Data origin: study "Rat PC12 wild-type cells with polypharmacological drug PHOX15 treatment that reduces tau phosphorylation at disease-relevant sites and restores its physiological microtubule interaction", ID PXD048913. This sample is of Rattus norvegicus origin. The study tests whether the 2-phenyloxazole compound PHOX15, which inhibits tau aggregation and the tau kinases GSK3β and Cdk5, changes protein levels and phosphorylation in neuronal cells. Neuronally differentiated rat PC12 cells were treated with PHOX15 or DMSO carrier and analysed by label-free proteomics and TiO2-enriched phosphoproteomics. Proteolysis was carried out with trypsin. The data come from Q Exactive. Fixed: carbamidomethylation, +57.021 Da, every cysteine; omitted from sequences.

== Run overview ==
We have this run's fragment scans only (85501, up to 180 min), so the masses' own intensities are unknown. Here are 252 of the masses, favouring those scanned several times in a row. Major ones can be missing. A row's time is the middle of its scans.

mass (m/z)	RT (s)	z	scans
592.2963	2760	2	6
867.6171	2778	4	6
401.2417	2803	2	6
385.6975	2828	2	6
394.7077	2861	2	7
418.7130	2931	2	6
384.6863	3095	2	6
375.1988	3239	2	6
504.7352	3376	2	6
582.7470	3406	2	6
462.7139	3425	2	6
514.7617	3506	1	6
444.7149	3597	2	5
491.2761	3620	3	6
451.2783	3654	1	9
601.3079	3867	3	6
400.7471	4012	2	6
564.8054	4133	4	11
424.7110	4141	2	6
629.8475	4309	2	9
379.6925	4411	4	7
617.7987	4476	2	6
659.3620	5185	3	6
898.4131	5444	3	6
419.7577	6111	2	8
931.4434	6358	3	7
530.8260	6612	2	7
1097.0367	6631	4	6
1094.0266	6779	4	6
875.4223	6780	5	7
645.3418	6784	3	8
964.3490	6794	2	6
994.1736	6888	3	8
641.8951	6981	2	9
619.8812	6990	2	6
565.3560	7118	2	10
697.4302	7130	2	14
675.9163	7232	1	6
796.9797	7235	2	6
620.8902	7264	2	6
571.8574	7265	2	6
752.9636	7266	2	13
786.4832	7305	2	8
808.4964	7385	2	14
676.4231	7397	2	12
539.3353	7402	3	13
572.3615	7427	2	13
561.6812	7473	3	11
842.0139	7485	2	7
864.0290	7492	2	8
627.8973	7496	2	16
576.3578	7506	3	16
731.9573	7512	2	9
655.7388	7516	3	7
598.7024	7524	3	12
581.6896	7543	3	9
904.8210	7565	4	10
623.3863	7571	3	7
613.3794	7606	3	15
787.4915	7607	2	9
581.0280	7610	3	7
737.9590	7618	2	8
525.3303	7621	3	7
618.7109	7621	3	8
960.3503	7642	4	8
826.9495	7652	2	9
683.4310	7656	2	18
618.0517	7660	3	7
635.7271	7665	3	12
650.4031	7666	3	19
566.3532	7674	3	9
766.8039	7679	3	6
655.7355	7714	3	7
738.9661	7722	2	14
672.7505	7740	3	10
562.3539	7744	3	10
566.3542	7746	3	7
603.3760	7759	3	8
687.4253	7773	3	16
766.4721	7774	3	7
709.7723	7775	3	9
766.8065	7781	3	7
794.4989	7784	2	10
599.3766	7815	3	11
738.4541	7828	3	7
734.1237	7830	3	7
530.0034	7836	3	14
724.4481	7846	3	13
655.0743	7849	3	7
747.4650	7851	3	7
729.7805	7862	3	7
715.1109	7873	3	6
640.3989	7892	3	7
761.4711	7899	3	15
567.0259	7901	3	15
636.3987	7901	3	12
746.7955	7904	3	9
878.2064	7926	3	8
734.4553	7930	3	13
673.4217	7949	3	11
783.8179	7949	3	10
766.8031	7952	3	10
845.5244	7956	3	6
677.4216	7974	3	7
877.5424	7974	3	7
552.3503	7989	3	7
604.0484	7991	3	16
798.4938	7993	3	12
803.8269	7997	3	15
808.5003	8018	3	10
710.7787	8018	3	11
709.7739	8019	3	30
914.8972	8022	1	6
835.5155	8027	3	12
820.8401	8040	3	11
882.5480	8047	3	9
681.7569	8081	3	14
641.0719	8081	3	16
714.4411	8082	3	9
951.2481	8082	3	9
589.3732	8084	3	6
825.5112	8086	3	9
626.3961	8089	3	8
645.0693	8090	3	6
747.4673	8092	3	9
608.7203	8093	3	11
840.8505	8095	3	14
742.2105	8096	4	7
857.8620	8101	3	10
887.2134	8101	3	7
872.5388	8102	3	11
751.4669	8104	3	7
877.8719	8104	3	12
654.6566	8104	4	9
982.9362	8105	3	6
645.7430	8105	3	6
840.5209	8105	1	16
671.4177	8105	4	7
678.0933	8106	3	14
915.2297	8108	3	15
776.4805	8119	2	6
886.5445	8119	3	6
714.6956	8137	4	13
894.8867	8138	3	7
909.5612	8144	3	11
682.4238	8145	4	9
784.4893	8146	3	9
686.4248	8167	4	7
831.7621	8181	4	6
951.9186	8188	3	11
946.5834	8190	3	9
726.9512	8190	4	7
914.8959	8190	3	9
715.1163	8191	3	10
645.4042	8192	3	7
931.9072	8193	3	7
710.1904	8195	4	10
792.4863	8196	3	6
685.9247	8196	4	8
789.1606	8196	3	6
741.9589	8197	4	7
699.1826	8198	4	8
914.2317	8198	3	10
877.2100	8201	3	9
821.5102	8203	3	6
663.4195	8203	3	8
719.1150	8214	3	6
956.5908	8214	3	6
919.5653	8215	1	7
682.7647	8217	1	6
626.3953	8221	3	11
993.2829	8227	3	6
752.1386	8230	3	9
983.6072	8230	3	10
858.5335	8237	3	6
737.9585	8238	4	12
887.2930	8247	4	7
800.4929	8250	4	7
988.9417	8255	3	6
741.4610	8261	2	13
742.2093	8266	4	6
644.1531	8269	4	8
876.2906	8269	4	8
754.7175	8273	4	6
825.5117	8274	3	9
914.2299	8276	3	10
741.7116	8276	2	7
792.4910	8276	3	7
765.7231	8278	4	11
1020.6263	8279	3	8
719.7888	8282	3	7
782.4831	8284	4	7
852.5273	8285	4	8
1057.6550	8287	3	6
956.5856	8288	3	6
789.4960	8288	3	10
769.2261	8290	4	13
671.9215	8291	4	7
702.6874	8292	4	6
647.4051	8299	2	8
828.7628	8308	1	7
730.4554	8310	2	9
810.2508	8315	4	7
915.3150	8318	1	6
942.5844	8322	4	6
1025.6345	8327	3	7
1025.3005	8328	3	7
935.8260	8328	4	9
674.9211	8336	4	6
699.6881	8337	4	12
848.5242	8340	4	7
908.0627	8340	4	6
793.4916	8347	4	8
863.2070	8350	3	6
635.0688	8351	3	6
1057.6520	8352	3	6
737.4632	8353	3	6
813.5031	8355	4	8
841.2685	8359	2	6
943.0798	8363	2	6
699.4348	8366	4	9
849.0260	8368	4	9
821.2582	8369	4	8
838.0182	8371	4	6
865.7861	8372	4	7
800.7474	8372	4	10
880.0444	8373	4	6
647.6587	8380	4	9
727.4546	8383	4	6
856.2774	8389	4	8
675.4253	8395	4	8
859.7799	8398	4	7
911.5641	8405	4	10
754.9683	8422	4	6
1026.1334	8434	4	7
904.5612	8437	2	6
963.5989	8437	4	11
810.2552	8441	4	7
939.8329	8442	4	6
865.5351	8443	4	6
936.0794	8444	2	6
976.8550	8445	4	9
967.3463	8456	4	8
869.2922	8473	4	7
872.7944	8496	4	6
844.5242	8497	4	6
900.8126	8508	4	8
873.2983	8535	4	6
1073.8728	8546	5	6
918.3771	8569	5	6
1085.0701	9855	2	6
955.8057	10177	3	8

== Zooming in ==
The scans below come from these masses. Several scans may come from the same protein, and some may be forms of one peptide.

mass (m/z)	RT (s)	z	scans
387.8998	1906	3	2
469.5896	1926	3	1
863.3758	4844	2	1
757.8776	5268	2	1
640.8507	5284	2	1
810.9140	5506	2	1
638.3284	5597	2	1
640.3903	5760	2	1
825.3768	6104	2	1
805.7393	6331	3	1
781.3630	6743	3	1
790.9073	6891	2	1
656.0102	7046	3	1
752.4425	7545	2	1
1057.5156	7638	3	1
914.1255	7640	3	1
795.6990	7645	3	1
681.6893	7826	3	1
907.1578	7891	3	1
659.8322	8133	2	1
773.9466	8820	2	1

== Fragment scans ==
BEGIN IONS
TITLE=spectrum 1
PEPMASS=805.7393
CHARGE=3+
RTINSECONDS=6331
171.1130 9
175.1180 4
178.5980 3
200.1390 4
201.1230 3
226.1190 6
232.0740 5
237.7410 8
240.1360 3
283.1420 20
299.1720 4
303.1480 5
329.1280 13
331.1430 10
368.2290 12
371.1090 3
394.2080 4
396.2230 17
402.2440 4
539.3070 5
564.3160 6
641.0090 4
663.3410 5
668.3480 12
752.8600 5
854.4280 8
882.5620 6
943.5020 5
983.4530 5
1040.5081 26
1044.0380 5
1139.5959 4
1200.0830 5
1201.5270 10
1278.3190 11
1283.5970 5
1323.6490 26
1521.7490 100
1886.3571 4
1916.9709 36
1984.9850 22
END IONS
Likeliest peptide: VACPAPQGLPTPSVWWEHAGVR 0.99
From: Inactive tyrosine-protein kinase 7 (Ptk7, A0A8I6ALM9)
Fragment assignments: 171.1130 [b2] | 175.1180 [y1] | 226.1190 [internal-PQ] | 232.0740 [internal-AC] | 283.1420 [internal-PQG] | 299.1720 [internal-QGL] | 303.1480 [a3] | 329.1280 [internal-ACP] | 331.1430 [b3] | 394.2080 [internal-PAPQ] | 396.2230 [internal-PQGL] | 402.2440 [y4] | 539.3070 [y5] | 564.3160 [internal-PAPQGL] | 668.3480 [y6] | 752.8600 [y13-NH3^2] | 854.4280 [y7] | 1040.5081 [y8] | 1139.5959 [y9] | 1323.6490 [y11] | 1521.7490 [y13] | 1916.9709 [y17]

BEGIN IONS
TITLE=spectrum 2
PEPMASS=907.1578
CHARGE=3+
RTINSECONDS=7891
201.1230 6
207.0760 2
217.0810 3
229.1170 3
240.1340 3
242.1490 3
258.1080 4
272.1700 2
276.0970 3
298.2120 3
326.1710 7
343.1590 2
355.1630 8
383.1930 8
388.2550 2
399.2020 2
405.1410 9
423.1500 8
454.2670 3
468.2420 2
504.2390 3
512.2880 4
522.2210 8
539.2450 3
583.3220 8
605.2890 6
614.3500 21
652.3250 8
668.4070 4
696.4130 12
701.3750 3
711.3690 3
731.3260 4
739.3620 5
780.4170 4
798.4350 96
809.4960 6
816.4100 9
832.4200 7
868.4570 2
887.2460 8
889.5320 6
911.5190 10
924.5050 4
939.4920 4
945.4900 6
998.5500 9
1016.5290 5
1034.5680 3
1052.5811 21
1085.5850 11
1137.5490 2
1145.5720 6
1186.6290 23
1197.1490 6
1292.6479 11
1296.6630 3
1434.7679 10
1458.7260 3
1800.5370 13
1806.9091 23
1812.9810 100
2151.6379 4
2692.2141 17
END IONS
Likeliest peptide: AILGPMLLDQPLDGVTSSLPSPEQLK 0.99
From: Phosphoinositide phospholipase C (Plcd1, A0A8I5Y0I7)
Fragment assignments: 201.1230 [internal-VT] | 229.1170 [internal-LD] | 242.1490 [internal-QL] | 258.1080 [internal-EQ] | 298.2120 [b3] | 326.1710 [internal-PLD] | 355.1630 [internal-PEQ] | 383.1930 [internal-PLDG] | 388.2550 [y3] | 468.2420 [internal-PEQL] | 539.2450 [internal-PSPEQ] | 583.3220 [b6] | 614.3500 [y5] | 652.3250 [internal-PSPEQL] | 696.4130 [b7] | 701.3750 [y6] | 780.4170 [y7-H2O] | 798.4350 [y7] | 809.4960 [b8] | 911.5190 [y8] | 998.5500 [y9] | 1034.5680 [b10-H2O] | 1052.5811 [b10] | 1085.5850 [y10] | 1186.6290 [y11] | 1434.7679 [b14]

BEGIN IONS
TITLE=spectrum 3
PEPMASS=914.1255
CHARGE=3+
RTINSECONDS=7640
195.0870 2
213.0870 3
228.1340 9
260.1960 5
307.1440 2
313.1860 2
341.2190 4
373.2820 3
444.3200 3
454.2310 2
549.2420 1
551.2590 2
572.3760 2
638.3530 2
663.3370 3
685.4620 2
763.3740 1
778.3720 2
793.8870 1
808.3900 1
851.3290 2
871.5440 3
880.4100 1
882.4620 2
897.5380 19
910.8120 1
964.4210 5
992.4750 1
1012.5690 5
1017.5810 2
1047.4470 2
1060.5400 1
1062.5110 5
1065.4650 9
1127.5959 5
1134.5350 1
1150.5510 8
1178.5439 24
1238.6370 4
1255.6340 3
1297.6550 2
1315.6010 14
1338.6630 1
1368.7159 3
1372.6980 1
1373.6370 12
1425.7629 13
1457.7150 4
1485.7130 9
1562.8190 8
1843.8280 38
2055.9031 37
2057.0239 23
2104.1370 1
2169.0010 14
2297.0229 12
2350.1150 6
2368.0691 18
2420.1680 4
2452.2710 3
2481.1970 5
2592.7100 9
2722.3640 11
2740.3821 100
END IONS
Likeliest peptide: [+42.0106]-MDSGRDFLTLHGLQDDPDLQALLK 0.99
From: Phosphoinositide phospholipase C (Plcd1, A0A8I5Y0I7)
Fragment assignments: 195.0870 [internal-HG] | 213.0870 [internal-DP] | 260.1960 [y2] | 313.1860 [internal-LQA] | 373.2820 [y3] | 444.3200 [y4] | 454.2310 [internal-PDLQ] | 572.3760 [y5] | 638.3530 [internal-PDLQAL] | 685.4620 [y6] | 851.3290 [b7] | 897.5380 [y8] | 964.4210 [b8] | 1012.5690 [y9] | 1047.4470 [b9-H2O] | 1065.4650 [b9] | 1127.5959 [y10] | 1150.5510 [a10] | 1178.5439 [b10] | 1238.6370 [y11-NH3] | 1255.6340 [y11] | 1297.6550 [b23^2] | 1315.6010 [b11] | 1368.7159 [y12] | 1425.7629 [y13] | 1457.7150 [a13] | 1485.7130 [b13] | 1562.8190 [y14] | 1843.8280 [b16] | 2055.9031 [b18] | 2169.0010 [b19] | 2297.0229 [b20] | 2350.1150 [b21-H2O] | 2368.0691 [b21] | 2452.2710 [y22] | 2481.1970 [b22]

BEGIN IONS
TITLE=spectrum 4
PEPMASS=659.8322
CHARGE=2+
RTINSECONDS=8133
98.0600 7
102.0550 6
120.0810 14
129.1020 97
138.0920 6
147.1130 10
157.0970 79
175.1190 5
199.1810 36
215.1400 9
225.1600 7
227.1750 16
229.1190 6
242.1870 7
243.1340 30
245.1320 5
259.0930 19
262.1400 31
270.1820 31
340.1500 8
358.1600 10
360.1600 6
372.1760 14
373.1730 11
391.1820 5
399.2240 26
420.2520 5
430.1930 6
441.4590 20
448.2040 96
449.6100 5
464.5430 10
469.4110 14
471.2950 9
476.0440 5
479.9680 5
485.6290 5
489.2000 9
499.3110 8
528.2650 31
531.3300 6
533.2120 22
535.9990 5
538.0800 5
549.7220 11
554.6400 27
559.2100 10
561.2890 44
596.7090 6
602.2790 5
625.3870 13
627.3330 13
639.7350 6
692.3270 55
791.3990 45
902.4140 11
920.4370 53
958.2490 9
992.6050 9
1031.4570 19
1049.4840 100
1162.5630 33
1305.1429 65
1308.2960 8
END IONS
Likeliest peptide: [+43.0058]-LIEEVMIGEDK 0.90
From: T-complex protein 1 subunit beta (Cct2, Q5XIM9)
Fragment assignments: 102.0550 [imm. E] | 129.1020 [a1] | 147.1130 [y1] | 157.0970 [b1] | 215.1400 [internal-IE-CO] | 229.1190 [internal-EV] | 242.1870 [a2] | 243.1340 [internal-IE] | 245.1320 [internal-MI] | 259.0930 [internal-EE] | 262.1400 [y2] | 270.1820 [b2] | 340.1500 [internal-EEV-H2O] | 358.1600 [internal-EEV] | 360.1600 [internal-EVM] | 372.1760 [internal-IEE] | 373.1730 [y3-H2O] | 391.1820 [y3] | 399.2240 [b3] | 430.1930 [y4-H2O] | 448.2040 [y4] | 489.2000 [internal-EEVM] | 528.2650 [b4] | 561.2890 [y5] | 627.3330 [b5] | 692.3270 [y6] | 791.3990 [y7] | 920.4370 [y8] | 1049.4840 [y9] | 1162.5630 [y10]

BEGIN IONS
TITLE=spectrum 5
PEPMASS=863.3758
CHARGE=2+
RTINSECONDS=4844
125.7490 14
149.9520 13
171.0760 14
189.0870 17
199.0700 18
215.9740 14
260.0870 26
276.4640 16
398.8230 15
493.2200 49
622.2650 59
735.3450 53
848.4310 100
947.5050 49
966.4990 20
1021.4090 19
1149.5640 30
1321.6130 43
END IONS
Likeliest peptide: ESTSGDDSVLIECSAR 0.90
From: Heat shock 70 kDa protein 14 (Hspa14, Q6AYB4)
Fragment assignments: 189.0870 [a2] | 199.0700 [b2-H2O] | 260.0870 [internal-SGD] | 493.2200 [y4] | 622.2650 [y5] | 735.3450 [y6] | 848.4310 [y7] | 947.5050 [y8] | 1149.5640 [y10] | 1321.6130 [y12]

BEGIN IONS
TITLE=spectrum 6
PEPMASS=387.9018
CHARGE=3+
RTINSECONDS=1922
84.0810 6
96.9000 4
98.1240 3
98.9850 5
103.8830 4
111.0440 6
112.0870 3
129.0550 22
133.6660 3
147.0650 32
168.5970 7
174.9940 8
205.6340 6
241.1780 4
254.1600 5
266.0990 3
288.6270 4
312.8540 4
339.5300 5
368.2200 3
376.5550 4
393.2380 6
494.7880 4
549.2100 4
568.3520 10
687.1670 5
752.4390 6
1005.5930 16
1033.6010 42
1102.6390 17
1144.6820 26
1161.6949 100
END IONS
Likeliest peptide: RPRPSPARPK 0.90
From: La ribonucleoprotein 1, translational regulator (Larp1, A0A8I6GJC3)
Fragment assignments: 84.0810 [imm. K-NH3] | 112.0870 [imm. R-NH3] | 205.6340 [b3^2] | 254.1600 [b2] | 393.2380 [b3-NH3] | 494.7880 [y9-NH3^2] | 568.3520 [y5] | 752.4390 [y7] | 1005.5930 [y9] | 1161.6949 [p]

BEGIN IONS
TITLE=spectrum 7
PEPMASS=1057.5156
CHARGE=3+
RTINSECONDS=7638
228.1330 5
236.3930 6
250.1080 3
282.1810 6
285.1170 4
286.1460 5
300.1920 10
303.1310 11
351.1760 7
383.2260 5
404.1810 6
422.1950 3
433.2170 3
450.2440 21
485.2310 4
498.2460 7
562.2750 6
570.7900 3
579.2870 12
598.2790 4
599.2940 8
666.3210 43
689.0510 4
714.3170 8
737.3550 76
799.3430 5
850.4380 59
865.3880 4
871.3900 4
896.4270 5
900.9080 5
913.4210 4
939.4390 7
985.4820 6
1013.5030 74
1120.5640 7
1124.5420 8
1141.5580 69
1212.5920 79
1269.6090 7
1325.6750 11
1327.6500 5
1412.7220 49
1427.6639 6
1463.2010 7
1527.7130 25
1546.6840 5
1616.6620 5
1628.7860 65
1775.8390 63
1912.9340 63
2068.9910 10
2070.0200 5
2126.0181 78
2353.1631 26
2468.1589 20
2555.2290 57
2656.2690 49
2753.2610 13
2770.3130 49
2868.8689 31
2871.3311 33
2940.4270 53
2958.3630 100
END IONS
Likeliest peptide: VLSTNTSDNIGGVHFTDSLAQYLASEFQR 0.99
From: Heat shock 70 kDa protein 14 (Hspa14, Q6AYB4)
Fragment assignments: 228.1330 [internal-NI] | 282.1810 [b3-H2O] | 285.1170 [internal-STN-H2O] | 286.1460 [y2-NH3] | 300.1920 [b3] | 303.1310 [internal-STN] | 351.1760 [internal-GGVH] | 383.2260 [b4-H2O] | 433.2170 [y3-NH3] | 450.2440 [y3] | 498.2460 [b5-NH3] | 562.2750 [y9-H2O^2] | 579.2870 [y4] | 598.2790 [y10-NH3^2] | 599.2940 [b6-NH3] | 666.3210 [y5] | 737.3550 [y6] | 850.4380 [y7] | 871.3900 [b17-NH3^2] | 1013.5030 [y8] | 1124.5420 [y9-NH3] | 1141.5580 [y9] | 1212.5920 [y10] | 1269.6090 [y23-NH3^2] | 1325.6750 [y11] | 1412.7220 [y12] | 1427.6639 [y26-NH3^2] | 1527.7130 [y28-NH3^2] | 1628.7860 [y14] | 1775.8390 [y15] | 1912.9340 [y16] | 2068.9910 [y18] | 2126.0181 [y19] | 2353.1631 [y21] | 2468.1589 [y22] | 2555.2290 [y23] | 2656.2690 [y24] | 2753.2610 [y25-NH3] | 2770.3130 [y25] | 2871.3311 [y26] | 2940.4270 [y27-H2O] | 2958.3630 [y27]

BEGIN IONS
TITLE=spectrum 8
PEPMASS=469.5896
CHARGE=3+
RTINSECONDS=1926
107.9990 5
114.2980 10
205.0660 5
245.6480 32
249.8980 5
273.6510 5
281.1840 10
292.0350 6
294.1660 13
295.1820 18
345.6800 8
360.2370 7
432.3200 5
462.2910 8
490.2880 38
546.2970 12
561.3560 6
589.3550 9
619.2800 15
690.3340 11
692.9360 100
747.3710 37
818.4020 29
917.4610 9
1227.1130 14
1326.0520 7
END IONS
Likeliest peptide: RHPVVAGGSGEGRK 0.99
From: La ribonucleoprotein 1, translational regulator (Larp1, A0A8I6GJC3)
Fragment assignments: 245.6480 [b4^2] | 273.6510 [y5^2] | 294.1660 [b2] | 295.1820 [b5^2] | 345.6800 [y7^2] | 360.2370 [y3] | 462.2910 [a4] | 490.2880 [b4] | 546.2970 [y5] | 561.3560 [a5] | 589.3550 [b5] | 747.3710 [y8] | 818.4020 [y9]

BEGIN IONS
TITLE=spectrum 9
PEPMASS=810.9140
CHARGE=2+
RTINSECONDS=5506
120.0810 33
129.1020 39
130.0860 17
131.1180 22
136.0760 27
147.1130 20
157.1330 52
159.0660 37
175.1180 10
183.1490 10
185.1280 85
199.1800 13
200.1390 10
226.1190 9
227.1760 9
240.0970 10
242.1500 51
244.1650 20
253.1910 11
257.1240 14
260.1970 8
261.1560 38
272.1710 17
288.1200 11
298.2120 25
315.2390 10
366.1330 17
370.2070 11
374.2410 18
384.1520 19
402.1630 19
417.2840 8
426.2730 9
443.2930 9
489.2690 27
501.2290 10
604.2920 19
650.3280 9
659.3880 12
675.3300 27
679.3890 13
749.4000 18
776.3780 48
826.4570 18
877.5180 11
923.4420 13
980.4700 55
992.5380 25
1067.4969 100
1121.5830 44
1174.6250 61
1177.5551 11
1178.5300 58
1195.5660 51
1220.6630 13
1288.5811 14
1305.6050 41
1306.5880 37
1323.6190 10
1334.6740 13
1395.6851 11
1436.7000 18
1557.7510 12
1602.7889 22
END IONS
Likeliest peptide: ALLQQSGFTADDINK 0.99
From: Heat shock 70 kDa protein 14 (Hspa14, Q6AYB4)
Fragment assignments: 120.0810 [imm. F] | 129.1020 [y1-H2O] | 130.0860 [y1-NH3] | 147.1130 [y1] | 157.1330 [a2] | 185.1280 [b2] | 199.1800 [internal-LL-CO] | 227.1760 [internal-LL] | 242.1500 [internal-LQ] | 257.1240 [internal-QQ] | 261.1560 [y2] | 288.1200 [internal-TAD] | 298.2120 [b3] | 370.2070 [internal-LQQ] | 374.2410 [y3] | 426.2730 [b4] | 489.2690 [y4] | 604.2920 [y5] | 675.3300 [y6] | 776.3780 [y7] | 923.4420 [y8] | 980.4700 [y9] | 1067.4969 [y10] | 1177.5551 [y11-H2O] | 1178.5300 [y11-NH3] | 1195.5660 [y11] | 1305.6050 [y12-H2O] | 1306.5880 [y12-NH3] | 1323.6190 [y12] | 1436.7000 [y13]

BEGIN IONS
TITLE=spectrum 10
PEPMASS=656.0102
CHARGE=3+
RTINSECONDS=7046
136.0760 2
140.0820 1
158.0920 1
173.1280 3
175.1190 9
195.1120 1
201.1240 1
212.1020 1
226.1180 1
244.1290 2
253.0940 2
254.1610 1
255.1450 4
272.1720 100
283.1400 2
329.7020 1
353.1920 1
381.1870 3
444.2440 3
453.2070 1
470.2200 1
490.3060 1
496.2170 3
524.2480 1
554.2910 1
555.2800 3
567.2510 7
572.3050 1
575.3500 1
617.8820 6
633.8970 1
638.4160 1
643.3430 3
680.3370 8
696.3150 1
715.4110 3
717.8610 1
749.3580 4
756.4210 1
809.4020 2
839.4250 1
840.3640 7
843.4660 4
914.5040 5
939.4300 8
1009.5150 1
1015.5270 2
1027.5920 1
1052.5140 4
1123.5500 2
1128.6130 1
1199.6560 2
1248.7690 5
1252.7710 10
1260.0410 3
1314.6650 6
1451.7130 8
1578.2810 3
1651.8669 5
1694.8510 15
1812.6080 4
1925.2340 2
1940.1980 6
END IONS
Likeliest peptide: [+43.0058]-SLHDALCVLAQTVKDPR 0.85
From: T-complex protein 1 subunit beta (Cct2, Q5XIM9)
Fragment assignments: 158.0920 [y1-NH3] | 173.1280 [internal-TV-CO] | 175.1190 [y1] | 201.1240 [internal-TV] | 226.1180 [b2-H2O] | 244.1290 [b2] | 253.0940 [internal-HD] | 254.1610 [y2-H2O] | 255.1450 [y2-NH3] | 272.1720 [y2] | 353.1920 [a3] | 381.1870 [b3] | 444.2440 [internal-TVKD] | 470.2200 [b8^2] | 496.2170 [b4] | 567.2510 [b5] | 680.3370 [b6] | 715.4110 [y6] | 717.8610 [b13-NH3^2] | 839.4250 [b15-NH3^2] | 840.3640 [b7] | 843.4660 [y7] | 914.5040 [y8] | 939.4300 [b8] | 1027.5920 [y9] | 1052.5140 [b9] | 1123.5500 [b10] | 1451.7130 [b13] | 1694.8510 [b15]

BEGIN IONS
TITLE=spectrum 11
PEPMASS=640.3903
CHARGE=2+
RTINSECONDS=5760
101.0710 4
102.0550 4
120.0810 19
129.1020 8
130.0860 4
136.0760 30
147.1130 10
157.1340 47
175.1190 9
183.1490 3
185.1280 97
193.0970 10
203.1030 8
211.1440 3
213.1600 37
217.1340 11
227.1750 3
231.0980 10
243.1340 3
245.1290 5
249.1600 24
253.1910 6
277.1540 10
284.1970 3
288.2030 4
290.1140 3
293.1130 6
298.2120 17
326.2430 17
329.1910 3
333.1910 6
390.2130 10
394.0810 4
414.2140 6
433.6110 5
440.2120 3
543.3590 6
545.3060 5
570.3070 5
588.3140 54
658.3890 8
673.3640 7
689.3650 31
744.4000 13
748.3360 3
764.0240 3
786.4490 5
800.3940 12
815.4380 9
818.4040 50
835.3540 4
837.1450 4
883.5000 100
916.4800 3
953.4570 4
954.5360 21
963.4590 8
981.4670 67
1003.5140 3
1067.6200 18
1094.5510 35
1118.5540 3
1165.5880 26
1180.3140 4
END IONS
Likeliest peptide: VLLAPQDVVVAR 0.99
From: Inactive tyrosine-protein kinase 7 (Ptk7, A0A8I6ALM9)
Fragment assignments: 101.0710 [imm. Q] | 175.1190 [y1] | 213.1600 [b2] | 326.2430 [b3] | 440.2120 [internal-PQDV] | 543.3590 [y5] | 658.3890 [y6] | 786.4490 [y7] | 883.5000 [y8] | 954.5360 [y9] | 1067.6200 [y10]
Probable second peptide in the scan: IALYETPTGWK [z=2] - 147.1130 [y1] | 185.1280 [b2] | 298.2120 [b3] | 333.1910 [y2] | 390.2130 [y3] | 588.3140 [y5] | 689.3650 [y6] | 818.4040 [y7] | 981.4670 [y8] | 1094.5510 [y9] | 1165.5880 [y10]

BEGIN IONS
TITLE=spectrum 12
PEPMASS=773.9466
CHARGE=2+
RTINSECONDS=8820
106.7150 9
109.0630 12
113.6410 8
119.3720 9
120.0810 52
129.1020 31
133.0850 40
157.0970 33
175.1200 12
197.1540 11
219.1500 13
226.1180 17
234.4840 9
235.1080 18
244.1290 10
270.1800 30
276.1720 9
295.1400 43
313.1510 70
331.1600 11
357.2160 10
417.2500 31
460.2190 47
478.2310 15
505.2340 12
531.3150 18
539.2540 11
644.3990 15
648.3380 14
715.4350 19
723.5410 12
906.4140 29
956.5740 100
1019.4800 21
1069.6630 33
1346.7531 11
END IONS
Likeliest peptide: [+43.0058]-LSSFIGAIAIGDLVK 0.90
From: T-complex protein 1 subunit beta (Cct2, Q5XIM9)
Fragment assignments: 120.0810 [imm. F] | 129.1020 [a1] | 157.0970 [b1] | 226.1180 [b2-H2O] | 235.1080 [internal-SF] | 244.1290 [b2] | 313.1510 [b3-H2O] | 331.1600 [b3] | 460.2190 [b4-H2O] | 478.2310 [b4] | 531.3150 [y5] | 644.3990 [y6] | 648.3380 [b6] | 715.4350 [y7] | 956.5740 [y10] | 1069.6630 [y11]

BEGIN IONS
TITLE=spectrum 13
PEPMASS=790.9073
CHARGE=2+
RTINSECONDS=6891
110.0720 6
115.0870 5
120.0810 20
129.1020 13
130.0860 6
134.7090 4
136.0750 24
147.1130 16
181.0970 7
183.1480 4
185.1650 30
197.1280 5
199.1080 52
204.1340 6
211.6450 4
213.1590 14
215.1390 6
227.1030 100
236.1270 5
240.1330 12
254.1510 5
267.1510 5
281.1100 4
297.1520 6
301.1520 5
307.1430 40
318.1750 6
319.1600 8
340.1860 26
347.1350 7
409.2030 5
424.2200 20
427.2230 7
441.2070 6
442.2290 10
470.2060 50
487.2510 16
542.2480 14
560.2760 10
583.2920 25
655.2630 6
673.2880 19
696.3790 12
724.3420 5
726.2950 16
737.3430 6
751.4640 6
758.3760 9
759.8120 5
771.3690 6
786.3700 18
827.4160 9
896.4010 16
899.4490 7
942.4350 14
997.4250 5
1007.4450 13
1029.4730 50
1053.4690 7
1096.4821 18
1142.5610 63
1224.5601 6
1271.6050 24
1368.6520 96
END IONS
Likeliest peptide: LVPELSDMIIYCK 0.99
From: Phosphoinositide phospholipase C (Plcd1, A0A8I5Y0I7)
Fragment assignments: 129.1020 [y1-H2O] | 130.0860 [y1-NH3] | 136.0750 [imm. Y] | 147.1130 [y1] | 185.1650 [a2] | 197.1280 [internal-VP] | 199.1080 [internal-PE-CO] | 213.1590 [b2] | 227.1030 [internal-PE] | 307.1430 [y2] | 340.1860 [internal-PEL] | 470.2060 [y3] | 542.2480 [internal-PELSD] | 583.2920 [y4] | 673.2880 [internal-PELSDM] | 696.3790 [y5] | 827.4160 [y6] | 942.4350 [y7] | 1029.4730 [y8] | 1142.5610 [y9] | 1271.6050 [y10] | 1368.6520 [y11]

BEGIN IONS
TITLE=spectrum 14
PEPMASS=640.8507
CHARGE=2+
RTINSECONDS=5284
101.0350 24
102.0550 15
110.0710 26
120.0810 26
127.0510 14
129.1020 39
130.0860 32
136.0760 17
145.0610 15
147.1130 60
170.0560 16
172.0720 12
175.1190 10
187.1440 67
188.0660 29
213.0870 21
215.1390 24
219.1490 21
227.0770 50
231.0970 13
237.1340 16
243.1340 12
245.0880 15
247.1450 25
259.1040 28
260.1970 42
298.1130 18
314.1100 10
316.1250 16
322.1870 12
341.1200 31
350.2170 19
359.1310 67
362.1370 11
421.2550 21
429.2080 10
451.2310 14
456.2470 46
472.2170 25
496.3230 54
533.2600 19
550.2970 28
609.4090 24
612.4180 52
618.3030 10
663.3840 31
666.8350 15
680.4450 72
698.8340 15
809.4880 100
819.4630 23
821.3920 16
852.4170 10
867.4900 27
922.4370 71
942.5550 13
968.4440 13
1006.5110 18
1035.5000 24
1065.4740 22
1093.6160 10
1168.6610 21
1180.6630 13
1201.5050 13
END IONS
Likeliest peptide: [+43.0058]-GSGNLEAIHVIK 0.90
From: T-complex protein 1 subunit beta (Cct2, Q5XIM9)
Fragment assignments: 101.0350 [b1] | 102.0550 [imm. E] | 110.0710 [imm. H] | 127.0510 [internal-SG-H2O] | 129.1020 [y1-H2O] | 130.0860 [y1-NH3] | 145.0610 [internal-SG] | 147.1130 [y1] | 170.0560 [b2-H2O] | 172.0720 [internal-GN] | 188.0660 [b2] | 215.1390 [internal-LE-CO] | 227.0770 [b3-H2O] | 237.1340 [internal-HV] | 243.1340 [internal-LE] | 245.0880 [b3] | 259.1040 [internal-SGN] | 260.1970 [y2] | 322.1870 [internal-AIH] | 341.1200 [b4-H2O] | 350.2170 [internal-IHV] | 359.1310 [b4] | 421.2550 [internal-AIHV] | 451.2310 [internal-EAIH] | 472.2170 [b5] | 496.3230 [y4] | 609.4090 [y5] | 680.4450 [y6] | 809.4880 [y7] | 922.4370 [b9] | 1180.6630 [y11]

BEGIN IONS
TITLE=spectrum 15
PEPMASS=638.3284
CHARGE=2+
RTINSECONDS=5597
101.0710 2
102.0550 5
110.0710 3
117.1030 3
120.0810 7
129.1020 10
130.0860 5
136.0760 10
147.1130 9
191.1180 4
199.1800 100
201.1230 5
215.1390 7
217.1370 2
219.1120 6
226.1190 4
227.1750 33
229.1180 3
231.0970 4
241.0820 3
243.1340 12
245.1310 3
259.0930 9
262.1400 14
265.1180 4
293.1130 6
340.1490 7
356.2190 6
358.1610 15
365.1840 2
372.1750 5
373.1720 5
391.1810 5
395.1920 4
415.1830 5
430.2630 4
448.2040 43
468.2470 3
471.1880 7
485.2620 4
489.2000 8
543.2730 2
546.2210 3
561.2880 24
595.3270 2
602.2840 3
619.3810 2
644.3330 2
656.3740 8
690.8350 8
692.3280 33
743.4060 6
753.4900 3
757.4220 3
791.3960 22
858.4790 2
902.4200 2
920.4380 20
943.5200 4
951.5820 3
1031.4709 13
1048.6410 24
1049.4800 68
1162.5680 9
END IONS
Compared with scan 4, this peptide measures about 43.01 Da lighter. The peaks in common include that scan's y3, y4, y5, y6, y7, y8, y9 and y10. Moved by the same mass: that scan's b2 to 227.1750, b3 to 356.2190, b4 to 485.2620.
Likeliest peptide: LIEEVMIGEDK 0.99
From: T-complex protein 1 subunit beta (Cct2, Q5XIM9)
Fragment assignments: 102.0550 [imm. E] | 129.1020 [y1-H2O] | 130.0860 [y1-NH3] | 147.1130 [y1] | 199.1800 [a2] | 201.1230 [internal-EV-CO] | 215.1390 [internal-IE-CO] | 217.1370 [internal-MI-CO] | 227.1750 [b2] | 229.1180 [internal-EV] | 231.0970 [internal-EE-CO] | 241.0820 [internal-EE-H2O] | 243.1340 [internal-IE] | 245.1310 [internal-MI] | 259.0930 [internal-EE] | 262.1400 [y2] | 340.1490 [internal-EEV-H2O] | 356.2190 [b3] | 358.1610 [internal-EEV] | 372.1750 [internal-IEE] | 373.1720 [y3-H2O] | 391.1810 [y3] | 415.1830 [internal-IGED] | 448.2040 [y4] | 485.2620 [b4] | 489.2000 [internal-EEVM] | 543.2730 [y5-H2O] | 561.2880 [y5] | 692.3280 [y6] | 791.3960 [y7] | 902.4200 [y8-H2O] | 920.4380 [y8] | 1031.4709 [y9-H2O] | 1049.4800 [y9] | 1162.5680 [y10]

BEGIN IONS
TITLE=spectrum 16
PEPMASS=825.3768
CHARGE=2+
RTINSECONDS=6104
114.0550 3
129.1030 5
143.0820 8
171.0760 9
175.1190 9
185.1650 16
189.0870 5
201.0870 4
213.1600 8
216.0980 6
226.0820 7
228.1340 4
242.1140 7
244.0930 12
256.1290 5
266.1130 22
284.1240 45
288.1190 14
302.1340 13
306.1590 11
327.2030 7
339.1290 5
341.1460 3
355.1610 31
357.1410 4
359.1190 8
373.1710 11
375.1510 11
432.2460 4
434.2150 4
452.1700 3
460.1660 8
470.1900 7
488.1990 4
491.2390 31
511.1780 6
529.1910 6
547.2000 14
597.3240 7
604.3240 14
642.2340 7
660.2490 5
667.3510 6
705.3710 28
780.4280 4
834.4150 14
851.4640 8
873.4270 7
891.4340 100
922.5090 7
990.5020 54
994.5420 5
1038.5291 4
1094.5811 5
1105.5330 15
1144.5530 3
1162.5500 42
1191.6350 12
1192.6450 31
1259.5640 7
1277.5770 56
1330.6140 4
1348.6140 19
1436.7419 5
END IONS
Likeliest peptide: [+42.0106]-ASTADGDVGETLGQMR 0.99
From: Lysophospholipid acyltransferase 5 (Lpcat3, Q5FVN0)
Fragment assignments: 114.0550 [b1] | 171.0760 [internal-ST-H2O] | 175.1190 [y1] | 189.0870 [internal-ST] | 201.0870 [b2] | 244.0930 [internal-ADG] | 284.1240 [b3-H2O] | 288.1190 [internal-TAD] | 302.1340 [b3] | 306.1590 [y2] | 355.1610 [b4-H2O] | 359.1190 [internal-ADGD] | 373.1710 [b4] | 375.1510 [internal-STAD] | 434.2150 [y3] | 470.1900 [b5-H2O] | 488.1990 [b5] | 491.2390 [y4] | 604.3240 [y5] | 642.2340 [b7-H2O] | 660.2490 [b7] | 705.3710 [y6] | 834.4150 [y7] | 873.4270 [y8-H2O] | 891.4340 [y8] | 990.5020 [y9] | 1105.5330 [y10] | 1162.5500 [y11] | 1259.5640 [y12-H2O] | 1277.5770 [y12] | 1330.6140 [y13-H2O] | 1348.6140 [y13]

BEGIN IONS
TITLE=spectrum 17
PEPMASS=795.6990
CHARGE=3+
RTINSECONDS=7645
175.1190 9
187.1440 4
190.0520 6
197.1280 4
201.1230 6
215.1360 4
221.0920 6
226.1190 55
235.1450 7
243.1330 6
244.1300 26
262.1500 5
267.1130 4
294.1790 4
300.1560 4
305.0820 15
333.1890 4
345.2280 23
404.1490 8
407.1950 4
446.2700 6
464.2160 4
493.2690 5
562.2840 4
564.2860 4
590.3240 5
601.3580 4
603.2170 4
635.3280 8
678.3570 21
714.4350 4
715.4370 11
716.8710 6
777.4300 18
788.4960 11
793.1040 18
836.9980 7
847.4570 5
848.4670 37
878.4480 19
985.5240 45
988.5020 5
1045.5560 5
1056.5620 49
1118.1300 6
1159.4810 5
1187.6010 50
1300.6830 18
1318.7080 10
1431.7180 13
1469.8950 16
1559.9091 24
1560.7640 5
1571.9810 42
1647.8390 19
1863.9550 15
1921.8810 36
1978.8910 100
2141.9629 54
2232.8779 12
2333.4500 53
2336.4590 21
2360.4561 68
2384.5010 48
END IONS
Likeliest peptide: [+43.0058]-TVYGGGCSEMLMAHAVTMLASR 0.90
From: T-complex protein 1 subunit beta (Cct2, Q5XIM9)
Fragment assignments: 175.1190 [y1] | 201.1230 [internal-VT] | 221.0920 [internal-YG] | 226.1190 [b2-H2O] | 244.1300 [b2] | 262.1500 [y2] | 333.1890 [y3] | 407.1950 [b3] | 446.2700 [y4] | 464.2160 [b4] | 493.2690 [y9^2] | 678.3570 [y6] | 777.4300 [y7] | 848.4670 [y8] | 985.5240 [y9] | 1056.5620 [y10] | 1187.6010 [y11] | 1300.6830 [y12] | 1431.7180 [y13] | 1560.7640 [y14] | 1921.8810 [y18] | 1978.8910 [y19] | 2141.9629 [y20]

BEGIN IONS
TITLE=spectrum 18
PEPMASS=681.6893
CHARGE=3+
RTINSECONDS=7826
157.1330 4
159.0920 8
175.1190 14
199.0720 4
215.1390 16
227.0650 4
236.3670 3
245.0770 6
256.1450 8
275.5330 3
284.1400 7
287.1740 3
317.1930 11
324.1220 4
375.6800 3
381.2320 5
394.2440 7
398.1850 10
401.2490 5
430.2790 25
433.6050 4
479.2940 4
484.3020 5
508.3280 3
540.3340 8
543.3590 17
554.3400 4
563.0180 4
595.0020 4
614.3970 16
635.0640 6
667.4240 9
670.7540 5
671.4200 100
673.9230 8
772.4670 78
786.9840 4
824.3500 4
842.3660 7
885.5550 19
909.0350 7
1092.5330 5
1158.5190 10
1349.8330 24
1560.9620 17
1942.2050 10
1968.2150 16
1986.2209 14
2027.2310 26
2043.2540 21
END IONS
Likeliest peptide: EDPWNSITSGALTGAILAAR 0.99
From: Mitochondrial import inner membrane translocase subunit Tim17-A (Timm17a, O35092)
Fragment assignments: 159.0920 [imm. W] | 175.1190 [y1] | 215.1390 [internal-IT] | 227.0650 [b2-H2O] | 245.0770 [b2] | 256.1450 [internal-PW-CO] | 284.1400 [internal-PW] | 317.1930 [y3] | 324.1220 [b3-H2O] | 398.1850 [internal-PWN] | 430.2790 [y4] | 543.3590 [y5] | 614.3970 [y6] | 671.4200 [y7] | 772.4670 [y8] | 824.3500 [b7-H2O] | 842.3660 [b7] | 885.5550 [y9] | 1158.5190 [b11]

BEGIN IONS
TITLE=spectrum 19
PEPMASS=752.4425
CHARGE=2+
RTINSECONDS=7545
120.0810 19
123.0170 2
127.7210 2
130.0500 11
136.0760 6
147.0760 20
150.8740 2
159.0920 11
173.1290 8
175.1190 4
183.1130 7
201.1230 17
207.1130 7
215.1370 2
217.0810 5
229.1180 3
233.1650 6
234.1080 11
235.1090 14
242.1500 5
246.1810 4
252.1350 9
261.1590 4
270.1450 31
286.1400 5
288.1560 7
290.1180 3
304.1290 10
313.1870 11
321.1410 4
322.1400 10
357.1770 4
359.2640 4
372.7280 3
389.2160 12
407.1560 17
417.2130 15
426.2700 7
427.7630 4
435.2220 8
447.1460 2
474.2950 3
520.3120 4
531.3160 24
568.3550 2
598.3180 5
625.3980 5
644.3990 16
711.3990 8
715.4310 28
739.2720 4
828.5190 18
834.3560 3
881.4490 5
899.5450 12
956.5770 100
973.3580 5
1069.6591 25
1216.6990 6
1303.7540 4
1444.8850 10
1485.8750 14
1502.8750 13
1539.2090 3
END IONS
Compared with scan 12, the neutral mass is about 43.01 Da lighter. Shared peaks include scan 12's y5, y6, y7, y10 and y11. Moved by the same mass: that scan's b2 to 201.1230, b3 to 288.1560, b4 to 435.2220.
Likeliest peptide: LSSFIGAIAIGDLVK 0.99
From: T-complex protein 1 subunit beta (Cct2, Q5XIM9)
Fragment assignments: 120.0810 [imm. F] | 173.1290 [a2] | 183.1130 [b2-H2O] | 201.1230 [b2] | 207.1130 [internal-SF-CO] | 229.1180 [internal-DL] | 233.1650 [internal-FI-CO] | 235.1090 [internal-SF] | 242.1500 [internal-IGA] | 246.1810 [y2] | 261.1590 [internal-FI] | 270.1450 [b3-H2O] | 286.1400 [internal-IGD] | 288.1560 [b3] | 304.1290 [internal-SSF-H2O] | 313.1870 [internal-GAIA] | 322.1400 [internal-SSF] | 357.1770 [internal-AIGD] | 359.2640 [y3] | 389.2160 [internal-FIGA] | 417.2130 [b4-H2O] | 435.2220 [b4] | 474.2950 [y4] | 531.3160 [y5] | 644.3990 [y6] | 715.4310 [y7] | 828.5190 [y8] | 899.5450 [y9] | 956.5770 [y10] | 1069.6591 [y11] | 1303.7540 [y13]

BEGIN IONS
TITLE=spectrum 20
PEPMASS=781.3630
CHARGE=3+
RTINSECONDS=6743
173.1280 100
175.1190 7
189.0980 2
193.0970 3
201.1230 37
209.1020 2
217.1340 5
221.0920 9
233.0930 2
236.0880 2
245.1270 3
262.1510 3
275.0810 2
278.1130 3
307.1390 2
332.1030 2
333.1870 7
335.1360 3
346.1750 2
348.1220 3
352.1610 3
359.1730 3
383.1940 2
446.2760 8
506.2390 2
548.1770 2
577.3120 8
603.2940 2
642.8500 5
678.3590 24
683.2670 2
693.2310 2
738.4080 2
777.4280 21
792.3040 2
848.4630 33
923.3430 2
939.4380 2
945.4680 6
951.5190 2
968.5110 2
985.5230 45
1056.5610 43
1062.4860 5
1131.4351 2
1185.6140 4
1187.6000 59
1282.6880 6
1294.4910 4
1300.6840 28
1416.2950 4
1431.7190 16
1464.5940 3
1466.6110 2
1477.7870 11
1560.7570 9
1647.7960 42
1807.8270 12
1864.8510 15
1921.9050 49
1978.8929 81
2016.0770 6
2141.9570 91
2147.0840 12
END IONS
Against scan 17, this peptide measures about 43.01 Da lighter. Shared peaks include that scan's y9, y10, y11, y12, y13, y14, y19 and y20. Shifted by that mass: scan 17's b2 to 201.1230.
Likeliest peptide: TVYGGGCSEMLMAHAVTMLASR 0.99
From: T-complex protein 1 subunit beta (Cct2, Q5XIM9)
Fragment assignments: 173.1280 [a2] | 175.1190 [y1] | 193.0970 [internal-YG-CO] | 201.1230 [b2] | 209.1020 [internal-AH] | 221.0920 [internal-YG] | 233.0930 [internal-TM] | 245.1270 [y2-NH3] | 262.1510 [y2] | 275.0810 [internal-GGC] | 278.1130 [internal-YGG] | 332.1030 [internal-GGGC] | 333.1870 [y3] | 335.1360 [internal-YGGG] | 346.1750 [b3-H2O] | 348.1220 [internal-SEM] | 446.2760 [y4] | 577.3120 [y5] | 678.3590 [y6] | 777.4280 [y7] | 848.4630 [y8] | 985.5230 [y9] | 1056.5610 [y10] | 1062.4860 [y20-H2O^2] | 1187.6000 [y11] | 1300.6840 [y12] | 1431.7190 [y13] | 1560.7570 [y14] | 1647.7960 [y15] | 1807.8270 [y16] | 1864.8510 [y17] | 1978.8929 [y19] | 2141.9570 [y20]

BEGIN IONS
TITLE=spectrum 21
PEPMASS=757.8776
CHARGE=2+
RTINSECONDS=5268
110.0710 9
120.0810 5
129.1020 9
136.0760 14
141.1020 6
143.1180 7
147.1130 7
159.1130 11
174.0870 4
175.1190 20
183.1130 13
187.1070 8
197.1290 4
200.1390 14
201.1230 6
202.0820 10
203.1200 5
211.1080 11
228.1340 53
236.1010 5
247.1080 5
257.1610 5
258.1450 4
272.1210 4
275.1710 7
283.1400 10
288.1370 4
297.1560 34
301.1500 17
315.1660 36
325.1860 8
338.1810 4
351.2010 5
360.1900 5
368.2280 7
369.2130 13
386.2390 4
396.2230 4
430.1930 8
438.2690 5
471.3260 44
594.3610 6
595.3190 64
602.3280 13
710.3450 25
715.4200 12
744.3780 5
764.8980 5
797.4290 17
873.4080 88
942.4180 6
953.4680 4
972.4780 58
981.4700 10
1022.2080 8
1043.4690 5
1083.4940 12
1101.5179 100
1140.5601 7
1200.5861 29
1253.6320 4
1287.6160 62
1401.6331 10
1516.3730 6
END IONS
Likeliest peptide: INSVEVYDGTVYR 0.99
From: Inactive tyrosine-protein kinase 7 (Ptk7, A0A8I6ALM9)
Fragment assignments: 136.0760 [imm. Y] | 159.1130 [internal-SV-CO] | 174.0870 [internal-NS-CO] | 175.1190 [y1] | 183.1130 [internal-TV-H2O] | 187.1070 [internal-SV] | 200.1390 [a2] | 201.1230 [internal-TV] | 202.0820 [internal-NS] | 211.1080 [b2-NH3] | 228.1340 [b2] | 258.1450 [internal-GTV] | 283.1400 [internal-NSV-H2O] | 297.1560 [b3-H2O] | 301.1500 [internal-NSV] | 315.1660 [b3] | 338.1810 [y2] | 396.2230 [b4-H2O] | 430.1930 [internal-NSVE] | 595.3190 [y5] | 710.3450 [y6] | 873.4080 [y7] | 972.4780 [y8] | 1101.5179 [y9] | 1200.5861 [y10] | 1287.6160 [y11]

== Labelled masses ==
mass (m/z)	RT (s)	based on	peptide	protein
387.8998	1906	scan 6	RPRPSPARPK	Larp1
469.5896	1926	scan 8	RHPVVAGGSGEGRK	Larp1
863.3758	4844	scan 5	ESTSGDDSVLIECSAR	Hspa14
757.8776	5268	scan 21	INSVEVYDGTVYR	Ptk7
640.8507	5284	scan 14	[+43.0058]-GSGNLEAIHVIK	Cct2
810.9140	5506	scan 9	ALLQQSGFTADDINK	Hspa14
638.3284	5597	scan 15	LIEEVMIGEDK	Cct2
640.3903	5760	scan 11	VLLAPQDVVVAR	Ptk7
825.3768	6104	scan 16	[+42.0106]-ASTADGDVGETLGQMR	Lpcat3
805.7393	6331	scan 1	VACPAPQGLPTPSVWWEHAGVR	Ptk7
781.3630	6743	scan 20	TVYGGGCSEMLMAHAVTMLASR	Cct2
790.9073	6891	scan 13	LVPELSDMIIYCK	Plcd1
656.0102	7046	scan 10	[+43.0058]-SLHDALCVLAQTVKDPR	Cct2
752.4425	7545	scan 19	LSSFIGAIAIGDLVK	Cct2
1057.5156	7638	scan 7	VLSTNTSDNIGGVHFTDSLAQYLASEFQR	Hspa14
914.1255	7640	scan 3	[+42.0106]-MDSGRDFLTLHGLQDDPDLQALLK	Plcd1
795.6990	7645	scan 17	[+43.0058]-TVYGGGCSEMLMAHAVTMLASR	Cct2
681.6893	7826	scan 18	EDPWNSITSGALTGAILAAR	Timm17a
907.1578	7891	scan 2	AILGPMLLDQPLDGVTSSLPSPEQLK	Plcd1
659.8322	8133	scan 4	[+43.0058]-LIEEVMIGEDK	Cct2
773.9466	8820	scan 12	[+43.0058]-LSSFIGAIAIGDLVK	Cct2

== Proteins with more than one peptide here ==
- Scans 1, 11 and 21: 3 peptides of Inactive tyrosine-protein kinase 7 (Ptk7, A0A8I6ALM9). These scans cover residues 236-247, 350-371 and 477-489 of its 1079 residues.
- Scans 2, 3 and 13: 3 peptides of Phosphoinositide phospholipase C (Plcd1, A0A8I5Y0I7). These scans cover residues 1-24, 407-432 and 488-500 of its 783 residues.
- Scans 4, 10, 12, 14, 15, 17, 19 and 20: 5 peptides of T-complex protein 1 subunit beta (Cct2, Q5XIM9). These scans cover residues 26-40, 192-203, 348-358 and 389-427 of its 535 residues.
- Scans 5, 7 and 9: 3 peptides of Heat shock 70 kDa protein 14 (Hspa14, Q6AYB4). These scans cover residues 217-245, 317-331 and 382-397 of its 509 residues.
- Scans 6 and 8: 2 peptides of La ribonucleoprotein 1, translational regulator (Larp1, A0A8I6GJC3). These scans cover residues 672-681 and 1147-1160 of its 1204 residues.